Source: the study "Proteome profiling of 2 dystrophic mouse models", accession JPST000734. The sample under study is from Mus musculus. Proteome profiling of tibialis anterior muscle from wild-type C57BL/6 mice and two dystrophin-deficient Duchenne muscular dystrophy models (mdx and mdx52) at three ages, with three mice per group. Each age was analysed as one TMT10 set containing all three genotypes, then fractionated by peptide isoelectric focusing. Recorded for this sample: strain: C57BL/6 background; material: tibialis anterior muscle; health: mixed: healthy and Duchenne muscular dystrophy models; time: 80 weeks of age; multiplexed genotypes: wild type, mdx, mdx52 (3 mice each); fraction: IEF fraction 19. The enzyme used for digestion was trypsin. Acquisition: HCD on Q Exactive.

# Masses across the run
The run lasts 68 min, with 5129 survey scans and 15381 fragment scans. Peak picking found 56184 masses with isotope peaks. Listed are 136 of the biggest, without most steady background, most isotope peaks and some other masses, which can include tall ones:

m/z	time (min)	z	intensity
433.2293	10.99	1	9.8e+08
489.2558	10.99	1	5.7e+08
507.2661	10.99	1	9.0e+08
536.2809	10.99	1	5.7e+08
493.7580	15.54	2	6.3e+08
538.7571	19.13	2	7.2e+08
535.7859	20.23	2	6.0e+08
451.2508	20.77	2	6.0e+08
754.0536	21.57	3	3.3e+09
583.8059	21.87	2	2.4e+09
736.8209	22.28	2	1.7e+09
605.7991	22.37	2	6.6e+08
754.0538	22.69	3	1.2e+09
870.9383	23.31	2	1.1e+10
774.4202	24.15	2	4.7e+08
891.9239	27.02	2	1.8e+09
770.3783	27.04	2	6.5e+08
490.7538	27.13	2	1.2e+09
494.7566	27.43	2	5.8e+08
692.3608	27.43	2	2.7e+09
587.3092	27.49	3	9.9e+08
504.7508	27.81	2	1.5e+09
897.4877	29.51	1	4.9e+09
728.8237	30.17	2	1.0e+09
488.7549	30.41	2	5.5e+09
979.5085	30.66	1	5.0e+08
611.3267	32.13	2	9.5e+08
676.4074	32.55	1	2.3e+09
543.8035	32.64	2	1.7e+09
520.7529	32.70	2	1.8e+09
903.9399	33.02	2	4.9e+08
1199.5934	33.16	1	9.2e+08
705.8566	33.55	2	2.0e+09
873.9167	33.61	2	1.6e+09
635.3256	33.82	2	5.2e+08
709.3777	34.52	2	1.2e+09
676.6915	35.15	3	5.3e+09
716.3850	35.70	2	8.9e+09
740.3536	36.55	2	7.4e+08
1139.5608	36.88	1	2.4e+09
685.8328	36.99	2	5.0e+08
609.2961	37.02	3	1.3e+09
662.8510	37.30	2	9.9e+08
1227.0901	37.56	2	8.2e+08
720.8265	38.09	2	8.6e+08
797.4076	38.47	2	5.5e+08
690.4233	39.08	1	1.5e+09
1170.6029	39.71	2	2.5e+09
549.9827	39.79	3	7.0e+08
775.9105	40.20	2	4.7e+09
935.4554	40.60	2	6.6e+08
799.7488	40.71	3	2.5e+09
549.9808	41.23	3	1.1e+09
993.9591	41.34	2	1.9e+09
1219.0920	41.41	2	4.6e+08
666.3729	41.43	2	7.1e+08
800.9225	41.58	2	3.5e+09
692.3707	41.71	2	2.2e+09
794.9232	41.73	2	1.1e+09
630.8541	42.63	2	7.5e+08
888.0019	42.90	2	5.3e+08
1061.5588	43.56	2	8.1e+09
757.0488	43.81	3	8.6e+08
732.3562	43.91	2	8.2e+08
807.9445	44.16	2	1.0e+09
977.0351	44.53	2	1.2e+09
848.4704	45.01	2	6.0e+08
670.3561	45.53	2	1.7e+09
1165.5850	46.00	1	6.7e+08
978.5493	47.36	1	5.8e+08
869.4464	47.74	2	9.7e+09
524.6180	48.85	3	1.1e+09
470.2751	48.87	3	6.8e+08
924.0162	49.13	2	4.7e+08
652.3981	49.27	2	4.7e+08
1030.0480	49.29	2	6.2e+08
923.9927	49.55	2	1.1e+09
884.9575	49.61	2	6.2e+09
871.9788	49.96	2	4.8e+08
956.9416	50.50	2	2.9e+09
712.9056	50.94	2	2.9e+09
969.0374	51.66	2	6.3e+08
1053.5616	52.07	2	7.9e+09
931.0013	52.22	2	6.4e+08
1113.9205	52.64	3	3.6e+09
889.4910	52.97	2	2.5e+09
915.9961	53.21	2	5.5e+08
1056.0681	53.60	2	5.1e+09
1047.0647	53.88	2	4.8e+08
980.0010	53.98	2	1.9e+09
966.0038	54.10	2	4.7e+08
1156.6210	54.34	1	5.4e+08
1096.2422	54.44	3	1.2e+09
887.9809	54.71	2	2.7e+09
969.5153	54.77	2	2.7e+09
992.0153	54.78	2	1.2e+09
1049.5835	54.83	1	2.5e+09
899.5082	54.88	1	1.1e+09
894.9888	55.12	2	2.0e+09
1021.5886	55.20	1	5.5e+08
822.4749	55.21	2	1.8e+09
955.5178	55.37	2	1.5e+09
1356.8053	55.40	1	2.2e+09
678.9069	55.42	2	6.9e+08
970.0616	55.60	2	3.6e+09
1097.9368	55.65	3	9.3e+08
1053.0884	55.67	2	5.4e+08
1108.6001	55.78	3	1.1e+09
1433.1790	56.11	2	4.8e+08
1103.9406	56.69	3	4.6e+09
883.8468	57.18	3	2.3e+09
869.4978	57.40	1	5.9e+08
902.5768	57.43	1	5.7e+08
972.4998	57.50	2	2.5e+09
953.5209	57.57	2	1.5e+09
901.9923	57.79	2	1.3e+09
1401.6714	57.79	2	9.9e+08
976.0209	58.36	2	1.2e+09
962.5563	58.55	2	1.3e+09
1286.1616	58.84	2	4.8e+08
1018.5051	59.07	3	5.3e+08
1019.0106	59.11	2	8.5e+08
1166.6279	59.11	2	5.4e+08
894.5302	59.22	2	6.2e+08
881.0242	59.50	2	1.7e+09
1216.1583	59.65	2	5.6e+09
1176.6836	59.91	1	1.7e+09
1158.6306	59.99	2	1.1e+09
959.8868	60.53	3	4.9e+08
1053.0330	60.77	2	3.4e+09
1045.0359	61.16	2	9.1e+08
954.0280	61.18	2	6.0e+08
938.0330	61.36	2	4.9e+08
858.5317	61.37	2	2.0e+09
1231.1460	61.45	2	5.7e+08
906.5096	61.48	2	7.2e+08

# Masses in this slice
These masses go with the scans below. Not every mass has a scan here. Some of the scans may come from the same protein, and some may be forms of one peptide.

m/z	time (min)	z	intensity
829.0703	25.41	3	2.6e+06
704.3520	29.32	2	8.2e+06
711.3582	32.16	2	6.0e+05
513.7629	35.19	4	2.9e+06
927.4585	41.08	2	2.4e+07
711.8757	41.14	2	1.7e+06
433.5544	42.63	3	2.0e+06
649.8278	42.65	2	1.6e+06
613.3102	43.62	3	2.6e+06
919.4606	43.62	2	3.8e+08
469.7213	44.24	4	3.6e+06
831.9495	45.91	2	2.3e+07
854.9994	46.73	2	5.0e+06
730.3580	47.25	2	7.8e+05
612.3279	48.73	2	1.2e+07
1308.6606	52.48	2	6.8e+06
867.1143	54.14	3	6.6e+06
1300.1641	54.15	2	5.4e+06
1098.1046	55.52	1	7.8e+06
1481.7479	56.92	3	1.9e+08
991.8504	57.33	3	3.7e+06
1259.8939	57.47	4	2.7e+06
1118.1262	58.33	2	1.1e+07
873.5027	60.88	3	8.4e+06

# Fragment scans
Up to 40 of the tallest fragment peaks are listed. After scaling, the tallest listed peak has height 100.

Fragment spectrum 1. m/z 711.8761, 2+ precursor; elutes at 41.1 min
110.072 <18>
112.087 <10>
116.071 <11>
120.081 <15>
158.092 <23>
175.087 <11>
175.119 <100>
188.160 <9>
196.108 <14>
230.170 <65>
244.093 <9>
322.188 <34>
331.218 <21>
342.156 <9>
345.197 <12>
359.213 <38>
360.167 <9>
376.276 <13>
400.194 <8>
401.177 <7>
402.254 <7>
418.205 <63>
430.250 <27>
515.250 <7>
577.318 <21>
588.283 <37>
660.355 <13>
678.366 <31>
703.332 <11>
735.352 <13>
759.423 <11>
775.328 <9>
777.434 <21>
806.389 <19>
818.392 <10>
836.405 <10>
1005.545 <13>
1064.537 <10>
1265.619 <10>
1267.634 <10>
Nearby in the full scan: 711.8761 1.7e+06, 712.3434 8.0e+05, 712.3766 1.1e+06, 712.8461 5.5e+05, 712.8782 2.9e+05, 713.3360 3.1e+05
Top candidate: [TMT6plex]-EAFTVIDQN[Deamidated]R
How sure: probable, 95%
Also possible: [TMT6plex]-EAFTVIDQ[Deamidated]NR (outside chance, 5%)
These differ only in where the modification sits.
Protein: Myosin regulatory light chain 11 (Myl11, P97457)
Explained peaks, taking the likeliest candidate:
R-NH3 immonium: 112.09
F immonium: 120.08
y1-NH3: 158.09
y1: 175.12
cleaved tag: 230.17
internal DQ: 244.09
a1: 331.22
b1: 359.21
y3-H2O: 400.19
y3-NH3: 401.18
a2: 402.25
y3: 418.21
b2: 430.25
b3: 577.32
b4-H2O: 660.36
b4: 678.37
b5-H2O: 759.42
b5: 777.43
b7: 1005.55
y9: 1064.54

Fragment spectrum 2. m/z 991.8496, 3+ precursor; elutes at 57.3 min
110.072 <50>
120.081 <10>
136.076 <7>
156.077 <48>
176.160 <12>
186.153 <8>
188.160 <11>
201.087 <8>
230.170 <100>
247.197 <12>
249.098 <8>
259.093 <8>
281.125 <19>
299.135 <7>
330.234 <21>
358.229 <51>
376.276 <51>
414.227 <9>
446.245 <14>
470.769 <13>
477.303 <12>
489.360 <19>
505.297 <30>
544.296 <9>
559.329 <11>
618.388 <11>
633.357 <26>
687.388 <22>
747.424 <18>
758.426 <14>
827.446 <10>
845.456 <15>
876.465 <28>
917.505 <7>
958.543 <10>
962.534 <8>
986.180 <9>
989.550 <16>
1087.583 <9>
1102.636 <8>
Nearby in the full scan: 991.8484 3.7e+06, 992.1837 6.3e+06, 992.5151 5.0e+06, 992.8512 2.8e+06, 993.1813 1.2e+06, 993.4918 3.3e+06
Top candidate: [TMT6plex]-QFLEELLTTQ[Deamidated]C[Carbamidomethyl]DRFSQEEIK[TMT6plex]
How sure: uncertain, 60%
Also possible: [TMT6plex]-QFLEELLTTQC[Carbamidomethyl]DRFSQEEIK[TMT6plex] selected as M+1 (outside chance, 25%)
The 1 Da shift has two readings: isotope or deamidation.
Protein: Myosin regulatory light chain 11 (Myl11, P97457)
Explained peaks, taking the likeliest candidate:
F immonium: 120.08
cleaved tag: 230.17
internal EE: 259.09
a1: 330.23
b1: 358.23
y1: 376.28
a2: 477.30
y2: 489.36
b2: 505.30
b3: 618.39
y8(2+): 633.36
b4: 747.42
b5: 876.47
y6: 962.53
precursor-NH3(3+): 986.18
b6: 989.55
b7: 1102.64

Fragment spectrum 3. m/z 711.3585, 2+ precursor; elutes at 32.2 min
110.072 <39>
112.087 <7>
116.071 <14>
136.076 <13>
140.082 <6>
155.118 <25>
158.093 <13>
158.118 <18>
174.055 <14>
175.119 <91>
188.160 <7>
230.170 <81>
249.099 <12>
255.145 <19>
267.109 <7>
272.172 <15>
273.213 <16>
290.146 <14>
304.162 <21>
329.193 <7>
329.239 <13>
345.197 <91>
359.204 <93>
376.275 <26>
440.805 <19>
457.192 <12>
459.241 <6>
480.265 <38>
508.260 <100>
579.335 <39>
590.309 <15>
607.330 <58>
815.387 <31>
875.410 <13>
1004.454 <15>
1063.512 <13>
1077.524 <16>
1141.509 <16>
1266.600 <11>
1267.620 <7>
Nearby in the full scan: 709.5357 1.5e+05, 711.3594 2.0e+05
Top candidate: [TMT6plex]-DYVPTE[Methyl]DSPR
How sure: favoured, 65%
Also possible: [TMT6plex]-DYVPTED[Methyl]SPR (outside chance, 20%)
These differ only in where the modification sits.
Protein: Myomesin-1 (Myom1, Q62234)
Explained peaks, taking the likeliest candidate:
R-NH3 immonium: 112.09
Y immonium: 136.08
y1-NH3: 158.09
y1: 175.12
cleaved tag: 230.17
y2-NH3: 255.15
y2: 272.17
b1: 345.20
y3: 359.20
internal PTE[Methyl]D: 457.19
a2: 480.27
b2: 508.26
a3: 579.34
b3: 607.33
y7: 815.39
b7: 1063.51
y9: 1077.52

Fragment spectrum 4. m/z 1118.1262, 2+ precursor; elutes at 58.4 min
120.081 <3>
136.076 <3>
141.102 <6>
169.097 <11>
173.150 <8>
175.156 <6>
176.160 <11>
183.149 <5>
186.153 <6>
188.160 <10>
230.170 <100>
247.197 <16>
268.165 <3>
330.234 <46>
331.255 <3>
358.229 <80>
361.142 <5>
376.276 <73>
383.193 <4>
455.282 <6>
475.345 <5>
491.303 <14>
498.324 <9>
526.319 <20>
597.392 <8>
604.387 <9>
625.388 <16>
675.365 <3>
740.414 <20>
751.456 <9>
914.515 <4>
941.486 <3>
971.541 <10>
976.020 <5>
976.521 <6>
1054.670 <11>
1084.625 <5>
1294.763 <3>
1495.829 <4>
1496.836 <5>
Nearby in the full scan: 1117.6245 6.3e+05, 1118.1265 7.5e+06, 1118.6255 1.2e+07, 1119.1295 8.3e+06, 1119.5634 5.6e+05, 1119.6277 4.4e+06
Top candidate: [TMT6plex]-QPAVDGGSPILGYFIDK[TMT6plex]
How sure: secure, 99%
Protein: Myomesin-1 (Myom1, Q62234)
Explained peaks:
F immonium: 120.08
Y immonium: 136.08
internal PA-CO: 141.10
internal PA: 169.10
cleaved tag: 230.17
internal PAV: 268.17
a1: 330.23
b1: 358.23
y1: 376.28
internal PAVD: 383.19
b2: 455.28
y2: 491.30
a3: 498.32
b3: 526.32
a4: 597.39
y3: 604.39
b4: 625.39
b5: 740.41
y4: 751.46
y5: 914.52
b8: 941.49
y6: 971.54
y7: 1084.63
y9: 1294.76
y12: 1495.83
y12 isotope: 1496.84

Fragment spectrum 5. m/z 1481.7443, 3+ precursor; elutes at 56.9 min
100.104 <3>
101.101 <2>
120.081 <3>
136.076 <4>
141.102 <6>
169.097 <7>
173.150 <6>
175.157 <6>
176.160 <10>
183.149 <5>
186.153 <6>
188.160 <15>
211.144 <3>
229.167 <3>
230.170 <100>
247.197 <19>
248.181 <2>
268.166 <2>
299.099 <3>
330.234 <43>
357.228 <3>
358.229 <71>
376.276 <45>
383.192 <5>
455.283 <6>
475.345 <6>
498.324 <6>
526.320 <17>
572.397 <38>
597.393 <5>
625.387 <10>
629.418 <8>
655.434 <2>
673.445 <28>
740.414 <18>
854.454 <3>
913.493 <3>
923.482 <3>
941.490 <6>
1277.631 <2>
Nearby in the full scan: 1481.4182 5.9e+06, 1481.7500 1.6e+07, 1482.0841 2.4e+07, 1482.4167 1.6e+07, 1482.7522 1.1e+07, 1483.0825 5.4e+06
Top candidate: [TMT6plex]-QPAVDGGSPILGYFIDK[TMT6plex]C[Carbamidomethyl]EVGTDTWSQC[Carbamidomethyl]NDTPVK[TMT6plex] selected as M+1
How sure: favoured, 75%
Also possible: [TMT6plex]-QPAVDGGSPILGYFIDK[TMT6plex]C[Carbamidomethyl]EVGTDTWSQC[Carbamidomethyl]N[Deamidated]DTPVK[TMT6plex] (outside chance, 10%)
The 1 Da shift has two readings: isotope or deamidation.
Protein: Myomesin-1 (Myom1, Q62234)
Explained peaks, taking the likeliest candidate:
F immonium: 120.08
Y immonium: 136.08
internal PA-CO: 141.10
internal PA: 169.10
internal PI-CO: 183.15
internal PI: 211.14
cleaved tag: 230.17
internal PAV: 268.17
a1: 330.23
b1: 358.23
y1: 376.28
internal PAVD: 383.19
b2: 455.28
y2: 475.35
a3: 498.32
b3: 526.32
y3: 572.40
a4: 597.39
b4: 625.39
y4-H2O: 655.43
y4: 673.45
b5: 740.41
b7: 854.45
a8: 913.49
b8-H2O: 923.48
b8: 941.49
y9: 1277.63

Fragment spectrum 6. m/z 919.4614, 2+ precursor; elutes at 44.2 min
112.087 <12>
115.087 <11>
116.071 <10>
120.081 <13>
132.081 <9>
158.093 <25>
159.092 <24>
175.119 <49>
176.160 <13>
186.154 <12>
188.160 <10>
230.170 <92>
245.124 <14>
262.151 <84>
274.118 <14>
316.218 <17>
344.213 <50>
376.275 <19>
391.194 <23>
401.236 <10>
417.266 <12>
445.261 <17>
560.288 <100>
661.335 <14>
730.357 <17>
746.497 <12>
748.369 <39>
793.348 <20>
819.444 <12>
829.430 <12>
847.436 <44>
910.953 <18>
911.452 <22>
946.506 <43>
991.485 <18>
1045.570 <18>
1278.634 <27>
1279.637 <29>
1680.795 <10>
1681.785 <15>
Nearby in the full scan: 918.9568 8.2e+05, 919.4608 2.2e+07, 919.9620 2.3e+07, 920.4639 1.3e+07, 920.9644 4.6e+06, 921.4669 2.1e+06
Top candidate: [TMT6plex]-NTDTSVVVSWEESR
How sure: secure, 99%
Protein: Myomesin-1 (Myom1, Q62234)
Explained peaks:
R-NH3 immonium: 112.09
y1-NH3: 158.09
W immonium: 159.09
y1: 175.12
cleaved tag: 230.17
y2-NH3: 245.12
y2: 262.15
internal SW: 274.12
a1: 316.22
b1: 344.21
y3: 391.19
a2: 417.27
b2: 445.26
b3: 560.29
b4: 661.34
b5-H2O: 730.36
b5: 748.37
y6: 793.35
a6: 819.44
b6-H2O: 829.43
b6: 847.44
precursor-NH3(2+): 910.95
precursor-NH3(2+) isotope: 911.45
b7: 946.51
y8: 991.49
b8: 1045.57
y11: 1278.63
y11 isotope: 1279.64

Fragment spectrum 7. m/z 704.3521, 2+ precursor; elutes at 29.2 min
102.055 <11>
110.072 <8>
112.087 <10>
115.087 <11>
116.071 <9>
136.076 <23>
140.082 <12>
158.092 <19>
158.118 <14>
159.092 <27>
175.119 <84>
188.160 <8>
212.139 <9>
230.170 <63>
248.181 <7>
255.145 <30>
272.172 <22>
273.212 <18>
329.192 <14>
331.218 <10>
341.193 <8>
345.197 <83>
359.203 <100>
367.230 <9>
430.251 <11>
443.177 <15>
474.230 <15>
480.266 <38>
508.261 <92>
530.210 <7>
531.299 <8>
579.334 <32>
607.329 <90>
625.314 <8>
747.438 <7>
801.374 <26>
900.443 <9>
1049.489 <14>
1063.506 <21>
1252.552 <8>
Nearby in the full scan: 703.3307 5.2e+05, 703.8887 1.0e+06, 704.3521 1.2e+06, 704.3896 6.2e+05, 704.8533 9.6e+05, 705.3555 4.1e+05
Top candidate: [TMT6plex]-DYVPTEDSPR
How sure: secure, 99%
Protein: Myomesin-1 (Myom1, Q62234)
Explained peaks:
E immonium: 102.06
R-NH3 immonium: 112.09
Y immonium: 136.08
y1-NH3: 158.09
y1: 175.12
cleaved tag: 230.17
y2-NH3: 255.15
y2: 272.17
y3-H2O: 341.19
b1: 345.20
y3: 359.20
internal PTED: 443.18
y4: 474.23
a2: 480.27
b2: 508.26
internal PTEDS: 530.21
a3: 579.33
b3: 607.33
y7: 801.37
y8: 900.44
y9: 1063.51

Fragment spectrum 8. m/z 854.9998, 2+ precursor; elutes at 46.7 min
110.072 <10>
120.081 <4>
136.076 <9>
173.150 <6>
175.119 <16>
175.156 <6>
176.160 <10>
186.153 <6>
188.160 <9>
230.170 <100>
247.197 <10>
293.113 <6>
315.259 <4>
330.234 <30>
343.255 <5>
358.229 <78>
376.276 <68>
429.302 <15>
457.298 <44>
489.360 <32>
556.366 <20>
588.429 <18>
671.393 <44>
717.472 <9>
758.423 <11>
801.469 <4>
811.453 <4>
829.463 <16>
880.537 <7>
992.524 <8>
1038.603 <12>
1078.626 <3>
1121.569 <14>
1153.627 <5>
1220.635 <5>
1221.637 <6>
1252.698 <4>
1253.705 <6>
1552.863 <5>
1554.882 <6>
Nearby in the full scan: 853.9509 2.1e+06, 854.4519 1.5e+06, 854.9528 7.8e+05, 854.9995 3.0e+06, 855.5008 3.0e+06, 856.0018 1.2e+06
Top candidate: [TMT6plex]-QVVDSAYEVIK[TMT6plex]
How sure: secure, 99%
Protein: L-lactate dehydrogenase A chain (Ldha, P06151)
Explained peaks:
Y immonium: 136.08
cleaved tag: 230.17
internal YE: 293.11
a1: 330.23
b1: 358.23
y1: 376.28
a2: 429.30
b2: 457.30
y2: 489.36
b3: 556.37
y3: 588.43
b4: 671.39
y4: 717.47
b5: 758.42
a6: 801.47
b6-H2O: 811.45
b6: 829.46
y5: 880.54
b7: 992.52
y7: 1038.60
b8: 1121.57
y8: 1153.63
b9: 1220.64
b9 isotope: 1221.64
y9: 1252.70
y9 isotope: 1253.71

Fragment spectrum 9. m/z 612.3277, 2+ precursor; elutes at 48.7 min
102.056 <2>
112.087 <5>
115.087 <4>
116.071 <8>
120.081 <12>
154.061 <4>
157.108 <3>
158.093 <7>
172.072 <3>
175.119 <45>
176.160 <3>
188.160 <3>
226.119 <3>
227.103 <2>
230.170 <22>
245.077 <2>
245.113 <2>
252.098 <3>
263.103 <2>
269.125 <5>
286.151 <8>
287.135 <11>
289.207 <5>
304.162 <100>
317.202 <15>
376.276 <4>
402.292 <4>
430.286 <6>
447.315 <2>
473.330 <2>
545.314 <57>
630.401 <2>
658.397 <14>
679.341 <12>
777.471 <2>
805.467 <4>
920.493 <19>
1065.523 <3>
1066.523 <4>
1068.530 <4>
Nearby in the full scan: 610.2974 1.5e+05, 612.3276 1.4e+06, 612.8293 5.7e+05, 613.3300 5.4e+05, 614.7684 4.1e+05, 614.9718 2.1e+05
Top candidate: [TMT6plex]-SLDIFDER
How sure: secure, 99%
Protein: Cyclin-Y-like protein 1 (Ccnyl1, D3YUJ3)
Explained peaks:
E immonium: 102.06
R-NH3 immonium: 112.09
F immonium: 120.08
y1-H2O: 157.11
y1-NH3: 158.09
y1: 175.12
cleaved tag: 230.17
internal DE: 245.08
internal FD: 263.10
y2-H2O: 286.15
y2-NH3: 287.14
a1: 289.21
y2: 304.16
b1: 317.20
a2: 402.29
b2: 430.29
b3: 545.31
a4: 630.40
b4: 658.40
y5: 679.34
a5: 777.47
b5: 805.47
b6: 920.49

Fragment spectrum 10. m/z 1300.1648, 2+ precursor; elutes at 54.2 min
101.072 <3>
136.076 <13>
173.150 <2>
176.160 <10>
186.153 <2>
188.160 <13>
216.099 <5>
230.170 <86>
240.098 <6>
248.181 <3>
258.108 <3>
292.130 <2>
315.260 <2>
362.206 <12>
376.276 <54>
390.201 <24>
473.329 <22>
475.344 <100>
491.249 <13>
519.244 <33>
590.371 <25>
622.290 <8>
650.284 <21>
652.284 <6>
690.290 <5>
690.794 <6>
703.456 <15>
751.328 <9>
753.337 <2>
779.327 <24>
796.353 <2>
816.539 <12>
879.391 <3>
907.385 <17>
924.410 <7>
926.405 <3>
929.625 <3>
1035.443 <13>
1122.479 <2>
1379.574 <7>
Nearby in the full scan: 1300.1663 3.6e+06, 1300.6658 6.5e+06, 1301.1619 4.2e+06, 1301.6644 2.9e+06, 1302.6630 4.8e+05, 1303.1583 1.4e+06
Top candidate: [TMT6plex]-C[Carbamidomethyl]EMEQQSQEYQILLDVK[TMT6plex]
How sure: secure, 99%
Protein: Keratin, type I cytoskeletal 16 (KRT16, P08779, Homo sapiens) (or a close relative), a common contaminant
Explained peaks:
Q immonium: 101.07
Y immonium: 136.08
internal QS: 216.10
cleaved tag: 230.17
internal EQ-H2O: 240.10
internal EQ: 258.11
internal YQ: 292.13
a1: 362.21
y1: 376.28
b1: 390.20
y2: 475.34
a2: 491.25
b2: 519.24
y3: 590.37
a3: 622.29
b3: 650.28
y4: 703.46
a4: 751.33
b4: 779.33
y5: 816.54
a5: 879.39
b5: 907.39
y6: 929.63
b6: 1035.44
b7: 1122.48
b9: 1379.57

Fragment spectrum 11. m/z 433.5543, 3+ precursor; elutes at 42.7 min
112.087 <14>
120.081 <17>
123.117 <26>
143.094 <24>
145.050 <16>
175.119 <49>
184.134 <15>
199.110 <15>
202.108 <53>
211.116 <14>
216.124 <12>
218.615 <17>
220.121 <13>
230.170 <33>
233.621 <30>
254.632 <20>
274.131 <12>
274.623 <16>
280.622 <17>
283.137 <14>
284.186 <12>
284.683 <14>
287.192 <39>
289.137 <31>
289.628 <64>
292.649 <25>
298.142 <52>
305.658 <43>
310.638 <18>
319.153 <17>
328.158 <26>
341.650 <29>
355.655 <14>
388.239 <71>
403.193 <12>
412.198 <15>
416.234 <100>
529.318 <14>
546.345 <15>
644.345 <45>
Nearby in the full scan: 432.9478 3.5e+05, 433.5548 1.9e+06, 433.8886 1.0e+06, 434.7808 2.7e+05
Top candidate: [TMT6plex]-GELDESLLR and a calcium ion in place of two protons (+37.947 Da), position not fixed by the fragments
How sure: probable, 90%
Protein: Myomesin-1 (Myom1, Q62234)
Explained peaks:
R-NH3 immonium: 112.09
y1: 175.12
cleaved tag: 230.17
b1: 287.19
y5-H2O(2+): 319.15
y5(2+): 328.16
a2: 388.24
b2: 416.23
b3: 529.32
b4: 644.35

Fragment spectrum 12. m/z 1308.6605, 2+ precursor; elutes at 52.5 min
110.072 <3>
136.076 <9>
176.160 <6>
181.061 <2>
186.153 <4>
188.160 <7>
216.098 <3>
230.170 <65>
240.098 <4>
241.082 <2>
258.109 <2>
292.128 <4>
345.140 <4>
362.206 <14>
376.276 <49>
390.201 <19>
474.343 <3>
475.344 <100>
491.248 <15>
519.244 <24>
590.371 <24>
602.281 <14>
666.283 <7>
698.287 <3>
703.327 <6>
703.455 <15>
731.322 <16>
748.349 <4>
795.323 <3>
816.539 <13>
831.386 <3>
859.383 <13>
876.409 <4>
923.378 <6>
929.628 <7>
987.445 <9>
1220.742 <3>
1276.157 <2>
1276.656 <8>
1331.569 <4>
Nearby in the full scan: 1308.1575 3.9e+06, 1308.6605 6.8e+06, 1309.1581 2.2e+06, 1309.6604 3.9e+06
Top candidate: [TMT6plex]-C[Carbamidomethyl]EM[Oxidation]EQQSQEYQILLDVK[TMT6plex] selected as M+1
How sure: secure, 99%
Protein: Keratin, type I cytoskeletal 16 (KRT16, P08779, Homo sapiens) (or a close relative), a common contaminant
Explained peaks:
Y immonium: 136.08
internal QS: 216.10
cleaved tag: 230.17
internal EQ-H2O: 240.10
internal EQ: 258.11
internal YQ: 292.13
internal SQE: 345.14
a1: 362.21
y1: 376.28
b1: 390.20
y2: 475.34
a2: 491.25
b2: 519.24
y3: 590.37
b3-CH4SO: 602.28
b3: 666.28
y4: 703.46
b4-CH4SO: 731.32
b4: 795.32
y5: 816.54
b5-CH4SO: 859.38
b5: 923.38
y6: 929.63
b6-CH4SO: 987.45
y8: 1220.74
precursor-CH4SO(2+): 1276.16
precursor-CH4SO(2+) isotope: 1276.66
b9-CH4SO: 1331.57

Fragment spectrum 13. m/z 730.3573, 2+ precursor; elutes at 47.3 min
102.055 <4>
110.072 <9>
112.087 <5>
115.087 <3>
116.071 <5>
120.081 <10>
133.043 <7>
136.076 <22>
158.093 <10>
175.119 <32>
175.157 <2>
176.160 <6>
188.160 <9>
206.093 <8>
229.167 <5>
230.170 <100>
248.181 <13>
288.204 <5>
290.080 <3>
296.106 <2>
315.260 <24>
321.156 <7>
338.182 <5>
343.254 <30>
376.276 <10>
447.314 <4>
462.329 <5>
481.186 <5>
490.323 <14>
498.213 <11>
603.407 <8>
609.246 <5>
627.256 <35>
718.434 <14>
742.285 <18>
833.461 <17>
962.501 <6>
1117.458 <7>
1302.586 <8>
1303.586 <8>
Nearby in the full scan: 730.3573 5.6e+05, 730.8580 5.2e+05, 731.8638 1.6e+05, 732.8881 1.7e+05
Top candidate: [TMT6plex]-IFLDDEC[Carbamidomethyl]YR
How sure: secure, 99%
Protein: WD repeat- and FYVE domain-containing protein 4 (Wdfy4, E9Q2M9)
Explained peaks:
E immonium: 102.06
R-NH3 immonium: 112.09
F immonium: 120.08
C(cam) immonium: 133.04
Y immonium: 136.08
y1-NH3: 158.09
y1: 175.12
cleaved tag: 230.17
internal EC[Carbamidomethyl]: 290.08
a1: 315.26
y2-NH3: 321.16
y2: 338.18
b1: 343.25
a2: 462.33
y3-NH3: 481.19
b2: 490.32
y3: 498.21
b3: 603.41
y4-H2O: 609.25
y4: 627.26
b4: 718.43
y5: 742.29
b5: 833.46
b6: 962.50
y8: 1117.46

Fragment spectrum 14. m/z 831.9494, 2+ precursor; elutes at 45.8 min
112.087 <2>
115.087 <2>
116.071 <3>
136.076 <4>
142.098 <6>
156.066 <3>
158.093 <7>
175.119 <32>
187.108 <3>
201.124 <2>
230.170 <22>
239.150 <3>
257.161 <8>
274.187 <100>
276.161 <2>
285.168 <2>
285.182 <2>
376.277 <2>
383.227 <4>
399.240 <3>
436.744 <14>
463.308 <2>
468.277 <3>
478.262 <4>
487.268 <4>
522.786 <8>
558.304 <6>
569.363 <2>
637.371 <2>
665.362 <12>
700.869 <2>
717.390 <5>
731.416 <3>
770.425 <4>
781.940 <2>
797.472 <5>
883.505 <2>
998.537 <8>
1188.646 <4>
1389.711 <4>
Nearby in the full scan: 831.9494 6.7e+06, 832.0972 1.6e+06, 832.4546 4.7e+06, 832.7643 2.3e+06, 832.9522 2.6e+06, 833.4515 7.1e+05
Top candidate: [TMT6plex]-TPNK[Succinyl]IDLYDVR
How sure: probable, 90%
Protein: Voltage-dependent calcium channel subunit alpha-2/delta-1 (Cacna2d1, O08532)
Explained peaks:
R-NH3 immonium: 112.09
Y immonium: 136.08
y1-NH3: 158.09
y1: 175.12
cleaved tag: 230.17
y2-NH3: 257.16
y2: 274.19
y5: 665.36
b4: 770.43
b5: 883.51
b6: 998.54
b9: 1389.71

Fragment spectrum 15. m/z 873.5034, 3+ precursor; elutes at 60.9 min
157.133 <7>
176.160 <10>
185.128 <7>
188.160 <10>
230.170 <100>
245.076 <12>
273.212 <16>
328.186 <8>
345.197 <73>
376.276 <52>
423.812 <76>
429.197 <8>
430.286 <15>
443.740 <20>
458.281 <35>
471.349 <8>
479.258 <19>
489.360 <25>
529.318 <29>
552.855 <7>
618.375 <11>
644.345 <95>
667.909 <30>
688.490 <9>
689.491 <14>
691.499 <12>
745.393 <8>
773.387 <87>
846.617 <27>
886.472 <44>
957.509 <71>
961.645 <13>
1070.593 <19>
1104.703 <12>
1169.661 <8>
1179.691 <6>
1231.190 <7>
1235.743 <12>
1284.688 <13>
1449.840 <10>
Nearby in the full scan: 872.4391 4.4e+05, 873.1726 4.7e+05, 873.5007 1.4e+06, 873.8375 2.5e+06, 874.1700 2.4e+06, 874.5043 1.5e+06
Top candidate: [TMT6plex]-DLADELALVDVME[Methyl]DK[TMT6plex]LK[TMT6plex]
How sure: probable, 90%
Protein: L-lactate dehydrogenase A chain (Ldha, P06151)
Explained peaks:
internal LA-CO: 157.13
internal LA: 185.13
cleaved tag: 230.17
internal DE: 245.08
internal LVD: 328.19
b1: 345.20
y1: 376.28
y3(2+): 423.81
internal LADE: 429.20
a2: 430.29
b2: 458.28
y2-H2O: 471.35
y2: 489.36
b3: 529.32
y5(2+): 552.86
y6(2+): 618.38
b4: 644.35
y7(2+): 667.91
a5: 745.39
b5: 773.39
y3: 846.62
b6: 886.47
b7: 957.51
y4: 961.65
b8: 1070.59
y5: 1104.70
b9: 1169.66
y6: 1235.74
b10: 1284.69
y8: 1449.84

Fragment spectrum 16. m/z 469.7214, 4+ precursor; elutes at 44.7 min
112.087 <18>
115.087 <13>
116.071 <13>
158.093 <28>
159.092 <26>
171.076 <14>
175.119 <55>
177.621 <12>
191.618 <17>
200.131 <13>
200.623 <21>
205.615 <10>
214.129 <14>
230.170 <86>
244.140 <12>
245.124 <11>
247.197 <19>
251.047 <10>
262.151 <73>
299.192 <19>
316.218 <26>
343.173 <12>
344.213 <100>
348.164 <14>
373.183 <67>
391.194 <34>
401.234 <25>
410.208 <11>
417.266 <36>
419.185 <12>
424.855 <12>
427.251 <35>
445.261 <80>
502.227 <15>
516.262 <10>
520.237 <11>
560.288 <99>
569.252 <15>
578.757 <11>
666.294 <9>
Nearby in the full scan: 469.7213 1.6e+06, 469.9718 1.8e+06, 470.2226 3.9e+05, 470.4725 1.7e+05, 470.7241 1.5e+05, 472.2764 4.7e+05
Top candidate: [TMT6plex]-NTDTSVVVSWEESR and a calcium ion in place of two protons (+37.947 Da), position not fixed by the fragments
How sure: uncertain, 40%
Protein: Myomesin-1 (Myom1, Q62234), if the peptide is right
Explained peaks:
R-NH3 immonium: 112.09
y1-NH3: 158.09
W immonium: 159.09
y1: 175.12
cleaved tag: 230.17
y2-H2O: 244.14
y2-NH3: 245.12
y2: 262.15
a1: 316.22
b1: 344.21
y3-H2O: 373.18
y3: 391.19
a2: 417.27
b2-H2O: 427.25
b2: 445.26
b3: 560.29

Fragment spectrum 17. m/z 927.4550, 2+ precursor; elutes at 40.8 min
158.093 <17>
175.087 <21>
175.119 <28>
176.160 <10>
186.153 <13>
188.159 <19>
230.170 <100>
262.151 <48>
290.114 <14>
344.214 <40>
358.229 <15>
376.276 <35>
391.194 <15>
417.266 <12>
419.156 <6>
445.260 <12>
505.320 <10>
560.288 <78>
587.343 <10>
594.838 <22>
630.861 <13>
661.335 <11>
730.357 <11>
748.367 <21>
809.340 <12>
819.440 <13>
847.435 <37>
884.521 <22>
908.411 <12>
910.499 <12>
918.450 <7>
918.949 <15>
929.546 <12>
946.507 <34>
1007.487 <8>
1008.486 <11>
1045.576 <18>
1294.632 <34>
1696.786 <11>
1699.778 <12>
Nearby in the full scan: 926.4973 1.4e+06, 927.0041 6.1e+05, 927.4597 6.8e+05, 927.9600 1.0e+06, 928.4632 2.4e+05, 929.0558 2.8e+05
Compared with scan 6, this peptide measures about 15.99 Da heavier. The peaks in common include scan 6's b4, b5, b6, b7, b8, y1, y2 and y3. Shifted by that mass: scan 6's y6 to 809.34, y8 to 1007.49, y11 to 1294.63.
Top candidate: [TMT6plex]-NTDTSVVVSW[Oxidation]EESR
How sure: favoured, 70%
Protein: Myomesin-1 (Myom1, Q62234), if the peptide is right
Explained peaks:
y1-NH3: 158.09
y1: 175.12
cleaved tag: 230.17
y2: 262.15
internal SW[Oxidation]: 290.11
b1: 344.21
y3: 391.19
a2: 417.27
internal SW[Oxidation]E: 419.16
b2: 445.26
b3: 560.29
b4: 661.34
b5-H2O: 730.36
b5: 748.37
y6: 809.34
a6: 819.44
b6: 847.44
y7: 908.41
precursor-H2O(2+): 918.45
precursor-NH3(2+): 918.95
b7: 946.51
y8: 1007.49
b8: 1045.58
y11: 1294.63

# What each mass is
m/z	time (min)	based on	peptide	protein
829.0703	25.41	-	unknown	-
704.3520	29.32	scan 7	[TMT6plex]-DYVPTEDSPR	Myom1
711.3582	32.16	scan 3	[TMT6plex]-DYVPTE[Methyl]DSPR (site uncertain)	Myom1
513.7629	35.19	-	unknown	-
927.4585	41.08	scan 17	[TMT6plex]-NTDTSVVVSW[Oxidation]EESR (uncertain)	Myom1, if the peptide is right
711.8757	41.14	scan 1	[TMT6plex]-EAFTVIDQN[Deamidated]R (site uncertain)	Myl11
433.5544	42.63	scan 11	[TMT6plex]-GELDESLLR + a calcium ion in place of two protons (+37.947 Da) (site open)	Myom1
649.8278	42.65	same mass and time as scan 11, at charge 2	[TMT6plex]-GELDESLLR with a calcium ion in place of two protons (+37.947 Da); the site is not settled	Myom1
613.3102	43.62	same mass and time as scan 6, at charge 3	[TMT6plex]-NTDTSVVVSWEESR	Myom1
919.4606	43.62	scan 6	[TMT6plex]-NTDTSVVVSWEESR	Myom1
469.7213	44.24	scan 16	[TMT6plex]-NTDTSVVVSWEESR, carrying a calcium ion in place of two protons (+37.947 Da) at an undetermined site (only a guess)	Myom1, if the peptide is right
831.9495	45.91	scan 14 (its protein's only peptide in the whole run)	[TMT6plex]-TPNK[Succinyl]IDLYDVR	Cacna2d1 (rests on one peptide)
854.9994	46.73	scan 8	[TMT6plex]-QVVDSAYEVIK[TMT6plex]	Ldha
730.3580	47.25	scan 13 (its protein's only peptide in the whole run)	[TMT6plex]-IFLDDEC[Carbamidomethyl]YR	Wdfy4 (rests on one peptide)
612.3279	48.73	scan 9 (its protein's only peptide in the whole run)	[TMT6plex]-SLDIFDER	Ccnyl1 (rests on one peptide)
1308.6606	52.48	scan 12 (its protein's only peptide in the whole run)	[TMT6plex]-C[Carbamidomethyl]EM[Oxidation]EQQSQEYQILLDVK[TMT6plex] selected as M+1	KRT16 of Homo sapiens (or a close relative), a contaminant (rests on one peptide)
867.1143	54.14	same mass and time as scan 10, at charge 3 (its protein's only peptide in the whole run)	[TMT6plex]-C[Carbamidomethyl]EMEQQSQEYQILLDVK[TMT6plex]	KRT16 of Homo sapiens (or a close relative), a contaminant (rests on one peptide)
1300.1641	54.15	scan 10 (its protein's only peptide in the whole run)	[TMT6plex]-C[Carbamidomethyl]EMEQQSQEYQILLDVK[TMT6plex]	KRT16 of Homo sapiens (or a close relative), a contaminant (rests on one peptide)
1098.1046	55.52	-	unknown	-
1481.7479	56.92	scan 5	[TMT6plex]-QPAVDGGSPILGYFIDK[TMT6plex]C[Carbamidomethyl]EVGTDTWSQC[Carbamidomethyl]NDTPVK[TMT6plex] selected as M+1 (uncertain)	Myom1
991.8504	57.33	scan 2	[TMT6plex]-QFLEELLTTQ[Deamidated]C[Carbamidomethyl]DRFSQEEIK[TMT6plex] (uncertain)	Myl11
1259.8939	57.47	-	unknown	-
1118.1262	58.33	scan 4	[TMT6plex]-QPAVDGGSPILGYFIDK[TMT6plex]	Myom1
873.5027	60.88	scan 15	[TMT6plex]-DLADELALVDVME[Methyl]DK[TMT6plex]LK[TMT6plex]	Ldha

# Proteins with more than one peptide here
- Scans 1 and 2: 2 peptides of Myosin regulatory light chain 11 (Myl11, P97457). These scans cover residues 32-41 and 118-137 of its 169 residues.
- Scans 3, 4, 5, 6, 7 and 11: 5 peptides of Myomesin-1 (Myom1, Q62234). These scans cover residues 355-363, 512-545, 730-743 and 1156-1165 of its 1667 residues. Scans 16 and 17 may belong here too.
- Scans 8 and 15: 2 peptides of L-lactate dehydrogenase A chain (Ldha, P06151). These scans cover residues 43-59 and 233-243 of its 332 residues.